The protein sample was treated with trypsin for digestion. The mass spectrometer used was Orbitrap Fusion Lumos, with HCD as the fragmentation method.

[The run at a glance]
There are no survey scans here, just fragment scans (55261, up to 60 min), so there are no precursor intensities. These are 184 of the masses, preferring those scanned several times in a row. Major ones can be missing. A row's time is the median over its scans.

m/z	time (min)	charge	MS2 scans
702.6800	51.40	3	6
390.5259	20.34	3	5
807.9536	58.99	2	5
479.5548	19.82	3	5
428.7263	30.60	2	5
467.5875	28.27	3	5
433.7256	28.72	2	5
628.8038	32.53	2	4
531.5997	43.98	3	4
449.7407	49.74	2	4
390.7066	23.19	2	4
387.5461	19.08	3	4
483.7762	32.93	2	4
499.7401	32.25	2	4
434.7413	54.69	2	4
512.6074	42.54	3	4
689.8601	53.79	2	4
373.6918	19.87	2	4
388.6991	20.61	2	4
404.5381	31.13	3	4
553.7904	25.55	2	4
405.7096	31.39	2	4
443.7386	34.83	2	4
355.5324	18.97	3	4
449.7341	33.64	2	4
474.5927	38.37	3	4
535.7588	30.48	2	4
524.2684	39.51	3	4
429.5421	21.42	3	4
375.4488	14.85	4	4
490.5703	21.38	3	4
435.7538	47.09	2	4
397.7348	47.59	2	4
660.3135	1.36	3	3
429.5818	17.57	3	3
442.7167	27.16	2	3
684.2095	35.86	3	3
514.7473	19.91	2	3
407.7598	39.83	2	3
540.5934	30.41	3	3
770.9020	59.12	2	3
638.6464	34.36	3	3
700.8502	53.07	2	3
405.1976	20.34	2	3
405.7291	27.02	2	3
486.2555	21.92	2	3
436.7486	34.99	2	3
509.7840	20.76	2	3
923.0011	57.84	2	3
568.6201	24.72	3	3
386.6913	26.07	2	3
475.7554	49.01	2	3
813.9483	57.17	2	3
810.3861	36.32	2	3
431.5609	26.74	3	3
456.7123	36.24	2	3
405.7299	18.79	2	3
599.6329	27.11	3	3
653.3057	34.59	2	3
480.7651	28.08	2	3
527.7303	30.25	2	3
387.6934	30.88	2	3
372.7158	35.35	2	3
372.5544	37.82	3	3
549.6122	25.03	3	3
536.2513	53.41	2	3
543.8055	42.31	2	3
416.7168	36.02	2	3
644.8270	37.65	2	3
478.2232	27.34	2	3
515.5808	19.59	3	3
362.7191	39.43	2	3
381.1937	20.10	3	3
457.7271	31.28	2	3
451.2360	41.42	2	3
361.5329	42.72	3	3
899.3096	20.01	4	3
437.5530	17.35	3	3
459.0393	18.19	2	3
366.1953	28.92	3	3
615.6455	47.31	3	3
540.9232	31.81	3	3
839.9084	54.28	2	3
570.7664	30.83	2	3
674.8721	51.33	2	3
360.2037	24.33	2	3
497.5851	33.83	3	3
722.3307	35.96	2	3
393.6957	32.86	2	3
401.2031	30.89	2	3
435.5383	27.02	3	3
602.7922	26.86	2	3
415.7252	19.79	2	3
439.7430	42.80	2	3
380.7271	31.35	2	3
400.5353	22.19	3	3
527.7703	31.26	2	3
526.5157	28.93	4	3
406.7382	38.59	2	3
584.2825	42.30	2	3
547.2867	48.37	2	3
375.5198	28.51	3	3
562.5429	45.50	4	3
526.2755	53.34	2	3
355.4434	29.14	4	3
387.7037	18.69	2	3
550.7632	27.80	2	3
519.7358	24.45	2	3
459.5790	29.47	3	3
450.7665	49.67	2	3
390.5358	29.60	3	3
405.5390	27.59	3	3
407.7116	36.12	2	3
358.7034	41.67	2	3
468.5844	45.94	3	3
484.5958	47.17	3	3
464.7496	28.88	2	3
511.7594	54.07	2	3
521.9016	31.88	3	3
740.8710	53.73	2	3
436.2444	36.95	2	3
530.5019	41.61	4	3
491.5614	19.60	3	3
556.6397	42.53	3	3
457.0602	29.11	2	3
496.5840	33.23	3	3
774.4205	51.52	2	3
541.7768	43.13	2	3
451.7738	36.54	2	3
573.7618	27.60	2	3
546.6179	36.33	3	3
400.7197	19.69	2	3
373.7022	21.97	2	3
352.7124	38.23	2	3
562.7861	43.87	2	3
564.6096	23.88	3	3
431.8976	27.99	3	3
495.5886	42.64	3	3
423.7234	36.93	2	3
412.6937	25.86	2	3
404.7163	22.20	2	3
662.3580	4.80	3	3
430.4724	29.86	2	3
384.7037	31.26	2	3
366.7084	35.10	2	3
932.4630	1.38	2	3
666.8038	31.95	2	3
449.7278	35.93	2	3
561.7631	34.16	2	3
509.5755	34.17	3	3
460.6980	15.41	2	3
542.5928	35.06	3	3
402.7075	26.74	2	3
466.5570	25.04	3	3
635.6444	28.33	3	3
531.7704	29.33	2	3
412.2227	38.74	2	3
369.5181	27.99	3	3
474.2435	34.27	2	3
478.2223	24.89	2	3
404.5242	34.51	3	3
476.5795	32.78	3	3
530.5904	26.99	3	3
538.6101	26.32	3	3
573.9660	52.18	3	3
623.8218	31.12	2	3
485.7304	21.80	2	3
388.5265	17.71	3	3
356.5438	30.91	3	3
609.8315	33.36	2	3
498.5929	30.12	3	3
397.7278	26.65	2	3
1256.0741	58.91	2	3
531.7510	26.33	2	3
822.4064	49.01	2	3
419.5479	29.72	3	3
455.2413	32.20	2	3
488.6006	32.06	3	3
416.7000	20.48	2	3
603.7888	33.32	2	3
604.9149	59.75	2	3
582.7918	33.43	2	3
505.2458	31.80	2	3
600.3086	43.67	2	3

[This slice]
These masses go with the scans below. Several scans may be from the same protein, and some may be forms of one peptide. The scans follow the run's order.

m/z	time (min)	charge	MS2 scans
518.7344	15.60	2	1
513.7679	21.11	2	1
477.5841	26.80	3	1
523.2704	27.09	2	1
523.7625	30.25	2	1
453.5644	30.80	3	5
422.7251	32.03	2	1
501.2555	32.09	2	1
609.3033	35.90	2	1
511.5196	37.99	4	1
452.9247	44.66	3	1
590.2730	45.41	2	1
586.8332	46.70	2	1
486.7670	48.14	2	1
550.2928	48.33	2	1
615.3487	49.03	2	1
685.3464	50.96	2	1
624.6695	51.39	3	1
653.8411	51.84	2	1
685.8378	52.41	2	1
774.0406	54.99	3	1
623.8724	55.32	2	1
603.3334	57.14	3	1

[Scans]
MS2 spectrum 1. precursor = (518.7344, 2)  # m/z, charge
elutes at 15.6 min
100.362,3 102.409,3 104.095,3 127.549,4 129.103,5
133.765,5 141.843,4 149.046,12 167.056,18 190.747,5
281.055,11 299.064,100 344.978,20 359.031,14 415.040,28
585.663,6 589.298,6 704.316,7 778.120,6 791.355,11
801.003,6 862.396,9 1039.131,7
Peak annotations: y6 at 589.298, y7 +D at 704.316, y8 +S at 791.355, y9 +A at 862.396, y1-18 at 129.103
Likeliest peptide: SSASDAANDAK (prob. 90%)

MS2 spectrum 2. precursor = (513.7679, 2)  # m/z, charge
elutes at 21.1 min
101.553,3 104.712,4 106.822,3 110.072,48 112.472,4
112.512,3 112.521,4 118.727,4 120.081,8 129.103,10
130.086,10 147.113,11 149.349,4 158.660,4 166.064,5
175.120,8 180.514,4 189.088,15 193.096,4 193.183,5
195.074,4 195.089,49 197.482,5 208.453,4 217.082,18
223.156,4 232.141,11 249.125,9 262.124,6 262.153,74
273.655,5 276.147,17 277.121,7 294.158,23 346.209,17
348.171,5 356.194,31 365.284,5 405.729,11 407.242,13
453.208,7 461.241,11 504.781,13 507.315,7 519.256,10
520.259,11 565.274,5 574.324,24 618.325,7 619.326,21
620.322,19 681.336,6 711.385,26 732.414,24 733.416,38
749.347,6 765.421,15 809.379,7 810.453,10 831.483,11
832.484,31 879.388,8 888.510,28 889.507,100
Peak annotations: y1 +K at 147.113, y4 +AGA at 346.209, y5 +D at 461.241, y6 +L at 574.324, y7 +H at 711.385, y7^2+ at 356.194, y8 +V at 810.453, y8^2+ at 405.729, b2 +SQ(+0.98) at 217.082, b4 +VH at 453.208, b8 at 809.379, y1-18 at 129.103, y1-17 at 130.086, a2 at 189.088, imm(H) at 110.072
Likeliest peptide: SQ(+0.98)VHLDAGAK (prob. 99%)

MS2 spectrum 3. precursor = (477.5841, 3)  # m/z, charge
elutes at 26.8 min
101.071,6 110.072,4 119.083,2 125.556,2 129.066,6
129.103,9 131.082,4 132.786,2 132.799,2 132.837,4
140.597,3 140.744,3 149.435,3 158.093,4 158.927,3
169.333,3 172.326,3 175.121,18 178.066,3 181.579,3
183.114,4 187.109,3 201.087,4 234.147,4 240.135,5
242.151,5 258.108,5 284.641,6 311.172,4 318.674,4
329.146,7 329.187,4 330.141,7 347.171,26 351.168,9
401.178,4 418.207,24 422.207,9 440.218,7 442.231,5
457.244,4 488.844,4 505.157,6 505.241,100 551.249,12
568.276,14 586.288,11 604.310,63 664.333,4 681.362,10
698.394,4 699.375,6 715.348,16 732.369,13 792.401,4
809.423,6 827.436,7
Peak annotations: y1 +R at 175.121, y3 +GD at 347.171, y4 +A at 418.207, y5 +S at 505.241, y6 +V at 604.310, y7 +Q at 732.369, b3 +EKA at 329.187, b5 +EQ at 586.288, b6 +L at 699.375, b7 +Q at 827.436, y1-17 at 158.093, y3-17 at 330.141, y4-17 at 401.178, y7-17 at 715.348, b2-18 at 240.135, b3-18 at 311.172, b4-18 at 440.218, b5-18 at 568.276, b5-18^2+ at 284.641, b6-18 at 681.362, b7-18 at 809.423, internal-AG at 129.066, internal-VS at 187.109, internal-AE at 201.087, internal-QL at 242.151, internal-AEQ at 329.146, internal-AEQL at 442.231, internal-KAEQ at 457.244, imm(Q) at 101.071
Likeliest peptide: EKAEQLQVSAGDR (prob. 99%)

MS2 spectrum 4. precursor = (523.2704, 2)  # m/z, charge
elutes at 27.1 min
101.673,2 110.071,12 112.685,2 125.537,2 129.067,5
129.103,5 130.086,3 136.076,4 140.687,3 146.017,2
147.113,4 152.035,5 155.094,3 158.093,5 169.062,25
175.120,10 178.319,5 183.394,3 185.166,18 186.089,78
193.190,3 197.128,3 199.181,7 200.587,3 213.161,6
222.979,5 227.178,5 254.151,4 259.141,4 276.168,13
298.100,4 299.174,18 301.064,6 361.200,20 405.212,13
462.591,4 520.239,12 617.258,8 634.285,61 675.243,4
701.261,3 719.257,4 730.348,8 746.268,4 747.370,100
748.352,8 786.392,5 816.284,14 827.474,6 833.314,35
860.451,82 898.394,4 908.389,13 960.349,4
Peak annotations: y1 +R at 175.120, y2 +T at 276.168, y3 +E at 405.212, y4 +D at 520.239, y5 +N at 634.285, y6 +I at 747.370, y7 +I at 860.451, b2 +GQ at 186.089, b3 +I at 299.174, y2-17 at 259.141, y5-17 at 617.258, y6-17 at 730.348, b2-17 at 169.062, a2 at 158.093, internal-II-28 at 199.181, internal-II at 227.178
Likeliest peptide: GQIINDETR (prob. 99%)

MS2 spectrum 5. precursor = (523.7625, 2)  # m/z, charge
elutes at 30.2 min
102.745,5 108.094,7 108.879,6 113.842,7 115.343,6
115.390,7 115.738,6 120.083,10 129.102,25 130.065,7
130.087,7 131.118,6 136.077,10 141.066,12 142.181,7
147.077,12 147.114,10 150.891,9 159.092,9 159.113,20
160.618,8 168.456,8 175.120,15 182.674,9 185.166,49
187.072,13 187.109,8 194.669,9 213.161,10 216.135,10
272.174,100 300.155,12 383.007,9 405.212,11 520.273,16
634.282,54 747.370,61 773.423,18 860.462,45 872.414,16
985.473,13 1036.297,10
Against scan 4, this peptide measures about 0.98 Da heavier. Recurring here: that scan's y1, y3, y5, y6 and y7. Shifted by that mass: scan 4's b2 to 187.072, b3 to 300.155.
Peak annotations: y1 +R at 175.120, y3 +ET at 405.212, y5 +ND at 634.282, y6 +I at 747.370, y7 +I at 860.462, b2 +GQ(+0.98) at 187.072, b3 +I at 300.155, b8 at 872.414
Likeliest peptide: GQ(+0.98)IINDETR (prob. 98%)

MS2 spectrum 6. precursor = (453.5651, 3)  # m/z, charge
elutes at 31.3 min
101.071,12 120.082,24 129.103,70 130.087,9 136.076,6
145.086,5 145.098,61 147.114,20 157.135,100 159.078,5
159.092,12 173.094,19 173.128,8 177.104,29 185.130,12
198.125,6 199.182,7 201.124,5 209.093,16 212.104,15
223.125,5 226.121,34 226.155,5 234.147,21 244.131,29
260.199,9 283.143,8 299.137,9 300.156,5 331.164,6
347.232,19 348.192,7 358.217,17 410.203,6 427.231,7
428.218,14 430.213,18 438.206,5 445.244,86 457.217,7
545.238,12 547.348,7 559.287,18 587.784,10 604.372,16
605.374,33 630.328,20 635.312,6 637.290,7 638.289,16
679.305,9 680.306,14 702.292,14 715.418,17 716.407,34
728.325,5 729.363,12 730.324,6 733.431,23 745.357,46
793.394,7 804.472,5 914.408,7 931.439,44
Peak annotations: y1 +K at 147.114, y2 +S at 234.147, y3 +N at 348.192, y4 +P at 445.244, y4^2+ at 223.125, y5 +N at 559.287, y6 +A at 630.328, y7 +N(+0.98) at 745.357, y8 +W at 931.439, y10^2+ +DK at 587.784, b2 +AI at 185.130, b3 +D at 300.156, b6 +KWN(+0.98) at 729.363, y1-18 at 129.103, y1-17 at 130.087, y3-17 at 331.164, y4-18 at 427.231, y4-17 at 428.218, y7-17 at 728.325, y8-17 at 914.408, y8-18^2+ at 457.217, y11-18^2+ at 635.312, a2 at 157.135, internal-NP at 212.104, internal-DK at 244.131, internal-ANP at 283.143, internal-PNS at 299.137, internal-DKW at 430.213, internal-DKWN(+0.98) at 545.238, imm(W) at 159.092
Likeliest peptide: AIDKWN(+0.98)ANPNSK (prob. 99%)

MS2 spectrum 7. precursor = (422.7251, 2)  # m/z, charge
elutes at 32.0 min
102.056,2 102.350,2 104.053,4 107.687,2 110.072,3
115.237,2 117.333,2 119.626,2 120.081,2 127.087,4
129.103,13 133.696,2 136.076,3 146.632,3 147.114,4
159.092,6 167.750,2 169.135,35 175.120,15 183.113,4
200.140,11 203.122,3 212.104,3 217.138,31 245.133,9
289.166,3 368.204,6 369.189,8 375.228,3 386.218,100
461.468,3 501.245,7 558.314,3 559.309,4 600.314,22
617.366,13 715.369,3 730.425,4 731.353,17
Peak annotations: y1 +R at 175.120, y2 +N at 289.166, y3 +P at 386.218, y4 +D at 501.245, y5 +V at 600.314, y6 +M at 731.353, b2 +IM at 245.133, y3-18 at 368.204, y3-17 at 369.189, a2 at 217.138, internal-PN at 212.104, imm(M) at 104.053
Likeliest peptide: IMVDPNR (prob. 99%)

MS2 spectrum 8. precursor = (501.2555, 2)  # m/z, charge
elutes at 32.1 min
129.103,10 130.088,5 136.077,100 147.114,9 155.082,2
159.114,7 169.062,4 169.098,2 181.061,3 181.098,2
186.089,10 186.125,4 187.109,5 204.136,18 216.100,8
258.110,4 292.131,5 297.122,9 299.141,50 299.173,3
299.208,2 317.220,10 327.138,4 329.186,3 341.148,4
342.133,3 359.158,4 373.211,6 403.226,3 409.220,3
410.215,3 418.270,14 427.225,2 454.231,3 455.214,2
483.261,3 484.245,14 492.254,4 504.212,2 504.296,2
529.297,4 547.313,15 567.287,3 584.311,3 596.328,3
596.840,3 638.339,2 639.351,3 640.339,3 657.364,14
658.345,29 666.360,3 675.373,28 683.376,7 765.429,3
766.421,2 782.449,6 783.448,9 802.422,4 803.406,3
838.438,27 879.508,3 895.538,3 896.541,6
Peak annotations: y1 +K at 147.114, y2 +G at 204.136, y3 +L at 317.220, y4 +T at 418.270, y5 +E at 547.313, y6 +Q at 675.373, y7 +Y at 838.438, b2 +YY at 327.138, y1-18 at 129.103, y1-17 at 130.088, y2-18 at 186.125, y2-17 at 187.109, y3-18 at 299.208, y5-18 at 529.297, y6-18 at 657.364, y6-17 at 658.345, y6-18^2+ at 329.186, a2 at 299.141, prec-18^2+ at 492.254, internal-QE at 258.110, internal-YQ at 292.131, internal-QET-18 at 341.148, internal-QET at 359.158, imm(Y) at 136.077
Likeliest peptide: YYQETLGK (prob. 99%)

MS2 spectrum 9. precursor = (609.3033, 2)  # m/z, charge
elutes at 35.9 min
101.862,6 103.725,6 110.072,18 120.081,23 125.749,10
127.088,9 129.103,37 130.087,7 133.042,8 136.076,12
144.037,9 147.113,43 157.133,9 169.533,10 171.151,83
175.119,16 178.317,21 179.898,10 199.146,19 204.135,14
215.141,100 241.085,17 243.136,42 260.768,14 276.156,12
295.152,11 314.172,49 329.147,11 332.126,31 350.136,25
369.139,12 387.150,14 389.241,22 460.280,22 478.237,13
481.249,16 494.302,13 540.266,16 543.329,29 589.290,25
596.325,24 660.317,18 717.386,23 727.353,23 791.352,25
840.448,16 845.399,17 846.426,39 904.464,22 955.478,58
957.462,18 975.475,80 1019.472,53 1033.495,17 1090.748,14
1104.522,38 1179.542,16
Peak annotations: y1 +K at 147.113, y2 +E at 276.156, y3 +L at 389.241, y4 +A at 460.280, y6 +QE at 717.386, y7 +E at 846.426, y8 +E at 975.475, y9 +E at 1104.522, b2 +LE at 243.136, y1-18 at 129.103, y1-17 at 130.087, y8-18 at 957.462, a2 at 215.141, internal-EAL at 314.172, internal-QEA at 329.147
Likeliest peptide: LEEEQEALEK (prob. 99%)

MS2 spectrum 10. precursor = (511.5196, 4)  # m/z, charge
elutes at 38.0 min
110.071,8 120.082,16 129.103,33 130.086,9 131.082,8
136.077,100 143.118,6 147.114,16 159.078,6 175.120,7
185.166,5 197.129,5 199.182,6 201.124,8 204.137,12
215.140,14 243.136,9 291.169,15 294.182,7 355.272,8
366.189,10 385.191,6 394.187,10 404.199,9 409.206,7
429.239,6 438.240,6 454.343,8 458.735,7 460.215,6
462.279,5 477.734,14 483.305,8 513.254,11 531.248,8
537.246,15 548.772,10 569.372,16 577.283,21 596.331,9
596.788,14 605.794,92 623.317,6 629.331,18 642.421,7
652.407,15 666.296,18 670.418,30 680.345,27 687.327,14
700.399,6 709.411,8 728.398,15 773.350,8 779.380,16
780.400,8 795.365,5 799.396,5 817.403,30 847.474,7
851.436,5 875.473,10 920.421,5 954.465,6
Peak annotations: y1 +K at 147.114, y2 +G at 204.137, y3 +S at 291.169, y4 +F at 438.240, y7 +GGA at 623.317, y8 +G at 680.345, y9 +H at 817.403, y9^2+ at 409.206, y10 +H at 954.465, y10^2+ at 477.734, y11^2+ +A at 513.254, y12^2+ +A at 548.772, y13^2+ +G at 577.283, y13^3+ at 385.191, y14^2+ +G at 605.794, y14^3+ at 404.199, y15^2+ +Y at 687.327, y17^2+ +DT at 795.365, b3 +KII at 355.272, b4 +V at 454.343, b5 +D at 569.372, b6 +T at 670.418, y1-18 at 129.103, y1-17 at 130.086, y9-18 at 799.396, y14-18^2+ at 596.788, b6-18 at 652.407, a6 at 642.421, internal-IVDT at 429.239, imm(H) at 110.071, imm(F) at 120.082, imm(Y) at 136.077
Likeliest peptide: KIIVDTYGGAAHHGGGAFSGK (prob. 99%)

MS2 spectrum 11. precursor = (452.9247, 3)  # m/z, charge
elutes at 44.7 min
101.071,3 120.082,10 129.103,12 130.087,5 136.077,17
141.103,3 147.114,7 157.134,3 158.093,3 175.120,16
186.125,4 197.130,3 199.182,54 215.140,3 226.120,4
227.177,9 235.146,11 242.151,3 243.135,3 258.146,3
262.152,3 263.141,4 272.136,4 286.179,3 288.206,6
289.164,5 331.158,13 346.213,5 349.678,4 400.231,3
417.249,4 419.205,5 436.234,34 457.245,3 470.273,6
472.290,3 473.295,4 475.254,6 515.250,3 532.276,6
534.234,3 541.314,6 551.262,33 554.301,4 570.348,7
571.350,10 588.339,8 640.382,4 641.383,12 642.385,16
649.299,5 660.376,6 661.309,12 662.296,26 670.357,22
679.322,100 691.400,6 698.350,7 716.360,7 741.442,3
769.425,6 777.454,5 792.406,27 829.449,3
Peak annotations: y1 +K at 147.114, y3 +AQ at 346.213, y4 +E at 475.254, y5 +L at 588.339, b4 at 470.273, b5 +A at 541.314, b6 +E at 670.357, b7 +V at 769.425, y1-18 at 129.103, y1-17 at 130.087, y2-17 at 258.146, y4-18 at 457.245, b5-18^2+ at 262.152, imm(Q) at 101.071
Likeliest peptide: ARLEAEVLEAQK (prob. 90%)

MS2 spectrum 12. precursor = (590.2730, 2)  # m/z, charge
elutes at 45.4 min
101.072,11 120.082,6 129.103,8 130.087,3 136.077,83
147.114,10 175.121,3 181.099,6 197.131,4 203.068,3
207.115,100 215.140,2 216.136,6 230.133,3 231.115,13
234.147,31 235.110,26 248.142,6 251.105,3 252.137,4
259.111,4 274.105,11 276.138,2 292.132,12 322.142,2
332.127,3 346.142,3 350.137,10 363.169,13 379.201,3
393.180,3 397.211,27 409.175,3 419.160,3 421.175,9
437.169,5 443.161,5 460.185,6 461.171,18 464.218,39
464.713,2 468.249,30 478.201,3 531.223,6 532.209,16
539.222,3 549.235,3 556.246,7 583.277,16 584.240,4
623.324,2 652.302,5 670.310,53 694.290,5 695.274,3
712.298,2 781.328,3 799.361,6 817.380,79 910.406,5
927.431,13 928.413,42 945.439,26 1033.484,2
Peak annotations: y1 +K at 147.114, y2 +S at 234.147, y3 +Y at 397.211, y4 +A at 468.249, y5 +D at 583.277, y6 +S at 670.310, y7 +F at 817.380, y8 +Q at 945.439, b2 +AY at 235.110, b3 +Q at 363.169, b6 +FSD at 712.298, y1-18 at 129.103, y1-17 at 130.087, y2-18 at 216.136, y3-18 at 379.201, y6-18 at 652.302, y7-18 at 799.361, y8-18 at 927.431, y8-17 at 928.413, y8-18^2+ at 464.218, y8-17^2+ at 464.713, b3-17 at 346.142, b6-18 at 694.290, b6-17 at 695.274, a2 at 207.115, internal-SD at 203.068, internal-QF-28 at 248.142, internal-YS at 251.105, internal-SDA at 274.105, internal-QF at 276.138, internal-YQ at 292.132, internal-AYS at 322.142, internal-FSD-18 at 332.127, internal-FSD at 350.137, internal-FSDA at 421.175, internal-SDAY at 437.169, internal-QFSD at 478.201, imm(Q) at 101.072, imm(F) at 120.082, imm(Y) at 136.077
Likeliest peptide: AYQFSDAYSK (prob. 99%)

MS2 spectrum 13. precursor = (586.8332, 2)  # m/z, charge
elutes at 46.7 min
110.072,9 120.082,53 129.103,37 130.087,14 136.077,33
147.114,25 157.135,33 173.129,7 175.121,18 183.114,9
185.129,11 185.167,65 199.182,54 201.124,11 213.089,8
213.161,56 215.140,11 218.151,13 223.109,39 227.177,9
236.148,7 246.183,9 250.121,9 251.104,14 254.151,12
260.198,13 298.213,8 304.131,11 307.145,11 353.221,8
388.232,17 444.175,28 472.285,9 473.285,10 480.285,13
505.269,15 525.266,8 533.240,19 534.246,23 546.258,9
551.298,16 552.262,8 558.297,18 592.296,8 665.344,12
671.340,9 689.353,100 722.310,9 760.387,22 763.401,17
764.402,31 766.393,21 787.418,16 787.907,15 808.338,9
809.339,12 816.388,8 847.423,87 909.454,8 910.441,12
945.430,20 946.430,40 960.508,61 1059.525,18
Peak annotations: y1 +K at 147.114, y2 +V at 246.183, y5 +GSD at 505.269, y6 +S at 592.296, y7 +P at 689.353, y8 +A at 760.387, y9 +S at 847.423, y10 +I at 960.508, b2 +VL at 213.161, y1-18 at 129.103, y1-17 at 130.087, y7-18 at 671.340, a2 at 185.167, internal-PSGSD at 444.175
Likeliest peptide: VLISAPSGSDVK (prob. 99%)

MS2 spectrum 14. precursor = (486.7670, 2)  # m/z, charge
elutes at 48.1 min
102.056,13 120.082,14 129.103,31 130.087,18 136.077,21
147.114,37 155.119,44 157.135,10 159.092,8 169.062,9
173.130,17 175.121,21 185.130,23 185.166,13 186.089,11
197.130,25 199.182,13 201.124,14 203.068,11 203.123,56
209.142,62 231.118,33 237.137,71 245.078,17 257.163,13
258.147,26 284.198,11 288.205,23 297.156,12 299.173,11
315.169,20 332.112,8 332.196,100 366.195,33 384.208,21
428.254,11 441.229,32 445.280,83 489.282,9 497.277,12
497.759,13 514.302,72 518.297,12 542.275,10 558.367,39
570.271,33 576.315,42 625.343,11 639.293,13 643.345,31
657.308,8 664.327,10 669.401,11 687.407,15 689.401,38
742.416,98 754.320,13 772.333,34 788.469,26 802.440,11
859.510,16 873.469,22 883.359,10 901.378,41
Peak annotations: y1 +R at 175.121, y2 +L at 288.205, y4 +PE at 514.302, y5 +E at 643.345, y6 +V at 742.416, b2 +VM at 231.118, y4-17 at 497.277, a2 at 203.123, imm(E) at 102.056
Likeliest peptide: VMVEPELR (prob. 99%)

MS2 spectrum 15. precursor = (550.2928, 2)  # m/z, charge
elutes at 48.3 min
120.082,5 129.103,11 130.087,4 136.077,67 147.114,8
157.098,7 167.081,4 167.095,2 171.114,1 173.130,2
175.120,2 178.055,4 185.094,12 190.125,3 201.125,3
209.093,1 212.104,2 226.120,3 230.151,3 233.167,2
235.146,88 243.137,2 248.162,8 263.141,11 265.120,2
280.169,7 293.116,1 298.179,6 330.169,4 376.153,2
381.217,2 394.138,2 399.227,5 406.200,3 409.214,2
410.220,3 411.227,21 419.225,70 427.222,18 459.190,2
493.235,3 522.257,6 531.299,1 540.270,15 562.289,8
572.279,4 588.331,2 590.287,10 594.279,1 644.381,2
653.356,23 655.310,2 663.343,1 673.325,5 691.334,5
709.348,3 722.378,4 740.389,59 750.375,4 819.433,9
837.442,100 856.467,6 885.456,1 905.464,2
Peak annotations: y1 +K at 147.114, y2 +T at 248.162, y3 +Y at 411.227, y4 +E at 540.270, y5 +I at 653.356, y6 +S at 740.389, y7 +P at 837.442, y7^2+ at 419.225, b2 +YV at 263.141, y1-18 at 129.103, y1-17 at 130.087, y2-18 at 230.151, y4-18 at 522.257, y6-18 at 722.378, y7-18 at 819.433, y7-18^2+ at 410.220, a2 at 235.146, internal-PS-28 at 157.098, internal-SI-28 at 173.130, internal-PS at 185.094, internal-SI at 201.125, internal-IE at 243.137, internal-YT at 265.120, internal-PSI-18 at 280.169, internal-EY at 293.116, internal-PSI at 298.179, internal-SIE at 330.169, internal-IEY at 406.200, internal-PSIE at 427.222, internal-SIEY at 493.235, internal-PSIEY at 590.287, internal-PSIEYT at 691.334, imm(Y) at 136.077
Likeliest peptide: YVPSIEYTK (prob. 99%)

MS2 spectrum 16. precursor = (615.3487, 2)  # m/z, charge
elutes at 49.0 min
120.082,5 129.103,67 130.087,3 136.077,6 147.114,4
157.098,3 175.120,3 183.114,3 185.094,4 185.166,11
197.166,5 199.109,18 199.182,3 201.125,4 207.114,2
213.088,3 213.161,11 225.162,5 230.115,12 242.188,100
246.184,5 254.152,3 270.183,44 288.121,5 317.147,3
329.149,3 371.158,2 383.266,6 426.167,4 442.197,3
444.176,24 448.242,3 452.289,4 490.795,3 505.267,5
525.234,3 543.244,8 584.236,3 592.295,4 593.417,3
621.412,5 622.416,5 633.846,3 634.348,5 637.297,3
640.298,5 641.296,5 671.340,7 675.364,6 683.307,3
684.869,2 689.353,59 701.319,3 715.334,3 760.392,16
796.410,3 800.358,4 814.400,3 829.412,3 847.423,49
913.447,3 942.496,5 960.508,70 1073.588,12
Relative to scan 13, this peptide measures about 57.03 Da heavier. The peaks in common include that scan's y1, y2, y5, y6, y7, y8, y9 and y10.
Peak annotations: y1 +K at 147.114, y2 +V at 246.184, y4 +SD at 448.242, y5 +G at 505.267, y6 +S at 592.295, y7 +P at 689.353, y8 +A at 760.392, y9 +S at 847.423, y10 +I at 960.508, y11 +L at 1073.588, b1 +(+57.02)-V at 157.098, b2 +L at 270.183, b3 +I at 383.266, y1-17 at 130.087, y7-18 at 671.340, y9-18 at 829.412, y10-18 at 942.496, b4-18 at 452.289, a1 at 129.103, a2 at 242.188, internal-IS-18 at 183.114, internal-PS at 185.094, internal-IS at 201.125, internal-PSGS at 329.149, internal-PSGSD at 444.176, internal-PSGSDV at 543.244
Likeliest peptide: (+57.02)-VLISAPSGSDVK (prob. 80%)

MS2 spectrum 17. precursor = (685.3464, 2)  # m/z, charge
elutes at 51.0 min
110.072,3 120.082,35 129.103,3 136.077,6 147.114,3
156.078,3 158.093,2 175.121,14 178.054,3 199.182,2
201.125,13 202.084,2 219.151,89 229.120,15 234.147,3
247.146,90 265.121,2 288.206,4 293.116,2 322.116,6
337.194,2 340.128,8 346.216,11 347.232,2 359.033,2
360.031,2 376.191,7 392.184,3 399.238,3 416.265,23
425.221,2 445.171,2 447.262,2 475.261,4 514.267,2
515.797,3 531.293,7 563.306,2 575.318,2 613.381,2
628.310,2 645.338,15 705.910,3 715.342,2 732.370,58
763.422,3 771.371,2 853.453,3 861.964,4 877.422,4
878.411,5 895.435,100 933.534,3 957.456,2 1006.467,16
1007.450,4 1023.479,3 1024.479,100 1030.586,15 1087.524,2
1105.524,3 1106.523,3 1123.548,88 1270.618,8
Peak annotations: y1 +R at 175.121, y2 +I at 288.206, y3 +Q at 416.265, y4 +D at 531.293, y5 +N at 645.338, y6 +S at 732.370, y7 +Y at 895.435, y8 +E at 1024.479, y9 +V at 1123.548, y10 +F at 1270.618, b2 +VF at 247.146, b3 +V at 346.216, b4 +E at 475.261, y1-17 at 158.093, y3-17 at 399.238, y4-17 at 514.267, y5-17 at 628.310, y6-17 at 715.342, y7-18 at 877.422, y7-17 at 878.411, y8-18 at 1006.467, y8-17 at 1007.450, y9-17 at 1106.523, a2 at 219.151, a4 at 447.262, internal-VE-28 at 201.125, internal-SN at 202.084, internal-VE at 229.120, internal-EY-28 at 265.121, internal-EY at 293.116, internal-FVE at 376.191, internal-VEY at 392.184, internal-SNDQ at 445.171, imm(F) at 120.082, imm(Y) at 136.077
Likeliest peptide: VFVEYSNDQIR (prob. 99%)

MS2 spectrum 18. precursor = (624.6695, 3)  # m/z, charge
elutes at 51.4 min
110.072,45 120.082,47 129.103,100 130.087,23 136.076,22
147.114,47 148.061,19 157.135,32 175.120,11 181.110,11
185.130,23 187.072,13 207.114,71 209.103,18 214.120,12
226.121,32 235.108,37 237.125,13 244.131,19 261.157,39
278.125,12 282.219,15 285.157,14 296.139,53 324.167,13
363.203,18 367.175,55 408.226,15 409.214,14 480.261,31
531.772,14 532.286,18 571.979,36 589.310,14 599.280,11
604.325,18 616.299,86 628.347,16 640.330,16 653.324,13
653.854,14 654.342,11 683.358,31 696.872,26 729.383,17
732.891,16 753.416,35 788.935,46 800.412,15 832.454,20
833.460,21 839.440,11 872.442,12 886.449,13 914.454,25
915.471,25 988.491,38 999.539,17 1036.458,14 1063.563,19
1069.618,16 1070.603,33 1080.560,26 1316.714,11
Peak annotations: y1 +K at 147.114, y2 +N at 261.157, y3 +F at 408.226, y10^2+ at 640.330, y11^2+ +I at 696.872, y12^2+ +I at 753.416, y13^2+ +A at 788.935, y14^3+ +H at 571.979, b3 +TGH at 296.139, b4 +A at 367.175, b5 +I at 480.261, b12^2+ at 683.358, b13^2+ +V at 732.891, y1-18 at 129.103, y1-17 at 130.087, y2-17 at 244.131, b3-18 at 278.125, imm(H) at 110.072, imm(F) at 120.082
Likeliest peptide: TGHAIIFERPNEVFNK (prob. 99%)

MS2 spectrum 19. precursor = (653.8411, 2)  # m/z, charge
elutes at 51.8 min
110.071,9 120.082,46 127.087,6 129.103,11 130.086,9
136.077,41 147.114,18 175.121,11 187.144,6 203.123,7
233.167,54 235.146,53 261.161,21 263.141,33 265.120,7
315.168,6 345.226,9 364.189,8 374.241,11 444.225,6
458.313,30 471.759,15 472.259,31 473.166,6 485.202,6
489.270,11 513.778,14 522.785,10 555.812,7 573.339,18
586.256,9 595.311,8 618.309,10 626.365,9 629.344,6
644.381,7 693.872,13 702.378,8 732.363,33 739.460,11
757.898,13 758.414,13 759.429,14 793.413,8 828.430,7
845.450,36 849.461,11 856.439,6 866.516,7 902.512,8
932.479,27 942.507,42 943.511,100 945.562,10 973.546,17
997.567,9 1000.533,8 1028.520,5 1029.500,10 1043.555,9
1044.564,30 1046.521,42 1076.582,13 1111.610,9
Peak annotations: y1 +K at 147.114, y3 +NI at 374.241, y4 +D at 489.270, y5 +E at 618.309, y6 +N at 732.363, y7 +I at 845.450, y8 +S at 932.479, y9 +N at 1046.521, b2 +FL at 261.161, y1-18 at 129.103, y1-17 at 130.086, y7-17 at 828.430, y9-18 at 1028.520, y9-17 at 1029.500, b4-18 at 444.225, a2 at 233.167, internal-LNS at 315.168, internal-NEDN at 473.166, imm(F) at 120.082
Likeliest peptide: FLNSINEDNIK (prob. 99%)
Probable co-eluting peptide: VYTPSNADIGLR, 2+, precursor 653.35. Ions: y1 at 175.121, b2 at 263.141, y3 at 345.226, b3 at 364.189, y4 at 458.313, y5 at 573.339, y6 at 644.381, y9 at 942.507, y10 at 1043.555

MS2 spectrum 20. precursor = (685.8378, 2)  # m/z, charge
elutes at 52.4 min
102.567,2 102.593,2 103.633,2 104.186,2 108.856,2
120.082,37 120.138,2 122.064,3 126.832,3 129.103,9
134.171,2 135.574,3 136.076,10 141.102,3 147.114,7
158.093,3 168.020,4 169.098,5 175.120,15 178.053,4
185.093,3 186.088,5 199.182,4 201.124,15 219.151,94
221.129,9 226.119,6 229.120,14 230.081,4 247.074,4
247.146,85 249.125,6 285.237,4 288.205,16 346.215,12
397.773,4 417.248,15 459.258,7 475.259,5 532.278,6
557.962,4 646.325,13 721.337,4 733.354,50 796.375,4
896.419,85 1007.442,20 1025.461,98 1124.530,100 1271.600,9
Compared with scan 17, the neutral mass is about 0.98 Da heavier. The peaks in common include scan 17's b2, b3, b4, y1 and y2. Moved by the same mass: scan 17's y3 to 417.248, y4 to 532.278, y5 to 646.325, y6 to 733.354, y7 to 896.419.
Peak annotations: y1 +R at 175.120, y2 +I at 288.205, y3 +Q(+0.98) at 417.248, y4 +D at 532.278, y5 +N at 646.325, y6 +S at 733.354, y7 +Y at 896.419, y8 +E at 1025.461, y9 +V at 1124.530, y10 +F at 1271.600, b2 +VF at 247.146, b3 +V at 346.215, b4 +E at 475.259, y1-17 at 158.093, y8-18 at 1007.442, a2 at 219.151, internal-VE-28 at 201.124, internal-VE at 229.120, internal-ND at 230.081, imm(F) at 120.082, imm(Y) at 136.076
Likeliest peptide: VFVEYSNDQ(+0.98)IR (prob. 99%)

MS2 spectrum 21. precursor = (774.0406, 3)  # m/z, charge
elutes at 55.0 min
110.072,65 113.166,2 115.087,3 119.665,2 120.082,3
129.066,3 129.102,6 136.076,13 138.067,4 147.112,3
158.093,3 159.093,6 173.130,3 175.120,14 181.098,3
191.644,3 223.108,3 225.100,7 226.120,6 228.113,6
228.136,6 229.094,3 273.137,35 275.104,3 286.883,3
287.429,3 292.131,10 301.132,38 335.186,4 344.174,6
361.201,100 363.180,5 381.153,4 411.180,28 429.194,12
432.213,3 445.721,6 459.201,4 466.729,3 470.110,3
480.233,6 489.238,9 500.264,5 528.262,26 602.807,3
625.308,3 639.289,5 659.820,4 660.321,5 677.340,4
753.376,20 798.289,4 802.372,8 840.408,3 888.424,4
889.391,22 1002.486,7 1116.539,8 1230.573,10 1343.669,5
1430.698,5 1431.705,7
Peak annotations: y1 +R at 175.120, y2 +W at 361.201, y4 +YD at 639.289, y5 +Y at 802.372, y6 +S at 889.391, y7 +L at 1002.486, y8 +N at 1116.539, y9 +N at 1230.573, y10 +L at 1343.669, y11 +S at 1430.698, b2 +HY at 301.132, b3 +Q at 429.194, b4 +V at 528.262, b5 +P at 625.308, b6 +Q at 753.376, b7^2+ +H at 445.721, b8^2+ +S at 489.238, b10^2+ +LN at 602.807, b11^2+ +N at 659.820, b12 +L at 1431.705, y1-17 at 158.093, y2-17 at 344.174, y3-17 at 459.201, y14-17^2+ at 888.424, b3-18 at 411.180, b8-18^2+ at 480.233, a2 at 273.137, a4 at 500.264, internal-HS at 225.100, internal-PQ at 226.120, internal-QV at 228.136, internal-NN at 229.094, internal-YQ at 292.131, internal-PQH at 363.180, internal-PQHSLN at 677.340, imm(H) at 110.072, imm(Y) at 136.076, imm(W) at 159.093, b11^2+ isotope at 660.321
Likeliest peptide: HYQVPQHSLNNLSYYDWR (prob. 99%)

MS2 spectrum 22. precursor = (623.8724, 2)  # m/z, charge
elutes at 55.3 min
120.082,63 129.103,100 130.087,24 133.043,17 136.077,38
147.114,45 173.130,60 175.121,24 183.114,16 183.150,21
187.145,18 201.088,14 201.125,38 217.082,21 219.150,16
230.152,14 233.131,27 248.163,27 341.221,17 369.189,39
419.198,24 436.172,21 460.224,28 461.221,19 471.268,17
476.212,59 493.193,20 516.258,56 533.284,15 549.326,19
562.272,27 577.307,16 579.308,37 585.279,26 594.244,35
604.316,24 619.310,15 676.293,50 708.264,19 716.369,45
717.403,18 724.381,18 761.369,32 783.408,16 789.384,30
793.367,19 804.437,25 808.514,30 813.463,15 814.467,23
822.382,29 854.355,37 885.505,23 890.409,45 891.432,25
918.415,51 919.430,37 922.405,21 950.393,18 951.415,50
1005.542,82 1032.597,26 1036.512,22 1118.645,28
Peak annotations: y1 +K at 147.114, y2 +T at 248.163, y5 +STL at 549.326, y9 at 1005.542, y10 +L at 1118.645, y1-18 at 129.103, y1-17 at 130.087, y2-18 at 230.152
Likeliest peptide: KLDEVLSTLTK (prob. 90%)

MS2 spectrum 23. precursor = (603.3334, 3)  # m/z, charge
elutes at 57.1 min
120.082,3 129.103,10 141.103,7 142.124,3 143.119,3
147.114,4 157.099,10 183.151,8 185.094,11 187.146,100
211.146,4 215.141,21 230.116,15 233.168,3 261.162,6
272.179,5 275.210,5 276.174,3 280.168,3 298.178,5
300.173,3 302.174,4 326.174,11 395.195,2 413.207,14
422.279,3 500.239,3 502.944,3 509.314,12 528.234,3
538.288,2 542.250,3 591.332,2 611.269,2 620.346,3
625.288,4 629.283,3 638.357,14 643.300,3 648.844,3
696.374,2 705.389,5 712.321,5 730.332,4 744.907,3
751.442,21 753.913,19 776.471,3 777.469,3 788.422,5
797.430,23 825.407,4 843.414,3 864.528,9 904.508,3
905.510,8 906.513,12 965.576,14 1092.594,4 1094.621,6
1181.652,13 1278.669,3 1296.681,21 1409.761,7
Peak annotations: y1 +K at 147.114, y2 +K at 275.210, y3 +F at 422.279, y4 +S at 509.314, y5 +E at 638.357, y6 +I at 751.442, y7 +I at 864.528, y8 +T at 965.576, y9 +E at 1094.621, y10 +S at 1181.652, y10^2+ at 591.332, y11 +D at 1296.681, y11^2+ at 648.844, y12 +L at 1409.761, y12^2+ at 705.389, y13^2+ +P at 753.913, y13^3+ at 502.944, y14^2+ +S at 797.430, b2 +TI at 215.141, b3 +S at 302.174, b8 at 843.414, y1-18 at 129.103, y5-18 at 620.346, y11-18 at 1278.669, y12-18^2+ at 696.374, y13-18^2+ at 744.907, y14-18^2+ at 788.422, b8-18 at 825.407, a2 at 187.146, internal-SP-28 at 157.099, internal-PL-28 at 183.151, internal-SP at 185.094, internal-PL at 211.146, internal-FK at 276.174, internal-ISP-18 at 280.168, internal-ISP at 298.178, internal-PLD at 326.174, internal-SPLD at 413.207, internal-PLDSE at 542.250, internal-PLDSET at 643.300, imm(F) at 120.082
Likeliest peptide: TISPLDSETIIESFKK (prob. 99%)

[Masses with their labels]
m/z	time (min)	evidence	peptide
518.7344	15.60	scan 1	SSASDAANDAK
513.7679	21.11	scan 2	SQ(+0.98)VHLDAGAK
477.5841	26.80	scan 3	EKAEQLQVSAGDR
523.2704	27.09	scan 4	GQIINDETR
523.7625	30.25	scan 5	GQ(+0.98)IINDETR
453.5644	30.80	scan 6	AIDKWN(+0.98)ANPNSK
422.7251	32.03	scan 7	IMVDPNR
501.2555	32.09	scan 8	YYQETLGK
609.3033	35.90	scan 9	LEEEQEALEK
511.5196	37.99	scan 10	KIIVDTYGGAAHHGGGAFSGK
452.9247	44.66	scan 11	ARLEAEVLEAQK
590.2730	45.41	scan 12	AYQFSDAYSK
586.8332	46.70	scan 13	VLISAPSGSDVK
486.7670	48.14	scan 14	VMVEPELR
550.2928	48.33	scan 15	YVPSIEYTK
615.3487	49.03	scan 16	(+57.02)-VLISAPSGSDVK (uncertain)
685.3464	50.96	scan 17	VFVEYSNDQIR
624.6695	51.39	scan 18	TGHAIIFERPNEVFNK
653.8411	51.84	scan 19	FLNSINEDNIK
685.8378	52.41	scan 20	VFVEYSNDQ(+0.98)IR
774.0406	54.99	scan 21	HYQVPQHSLNNLSYYDWR
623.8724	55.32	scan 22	KLDEVLSTLTK
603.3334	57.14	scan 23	TISPLDSETIIESFKK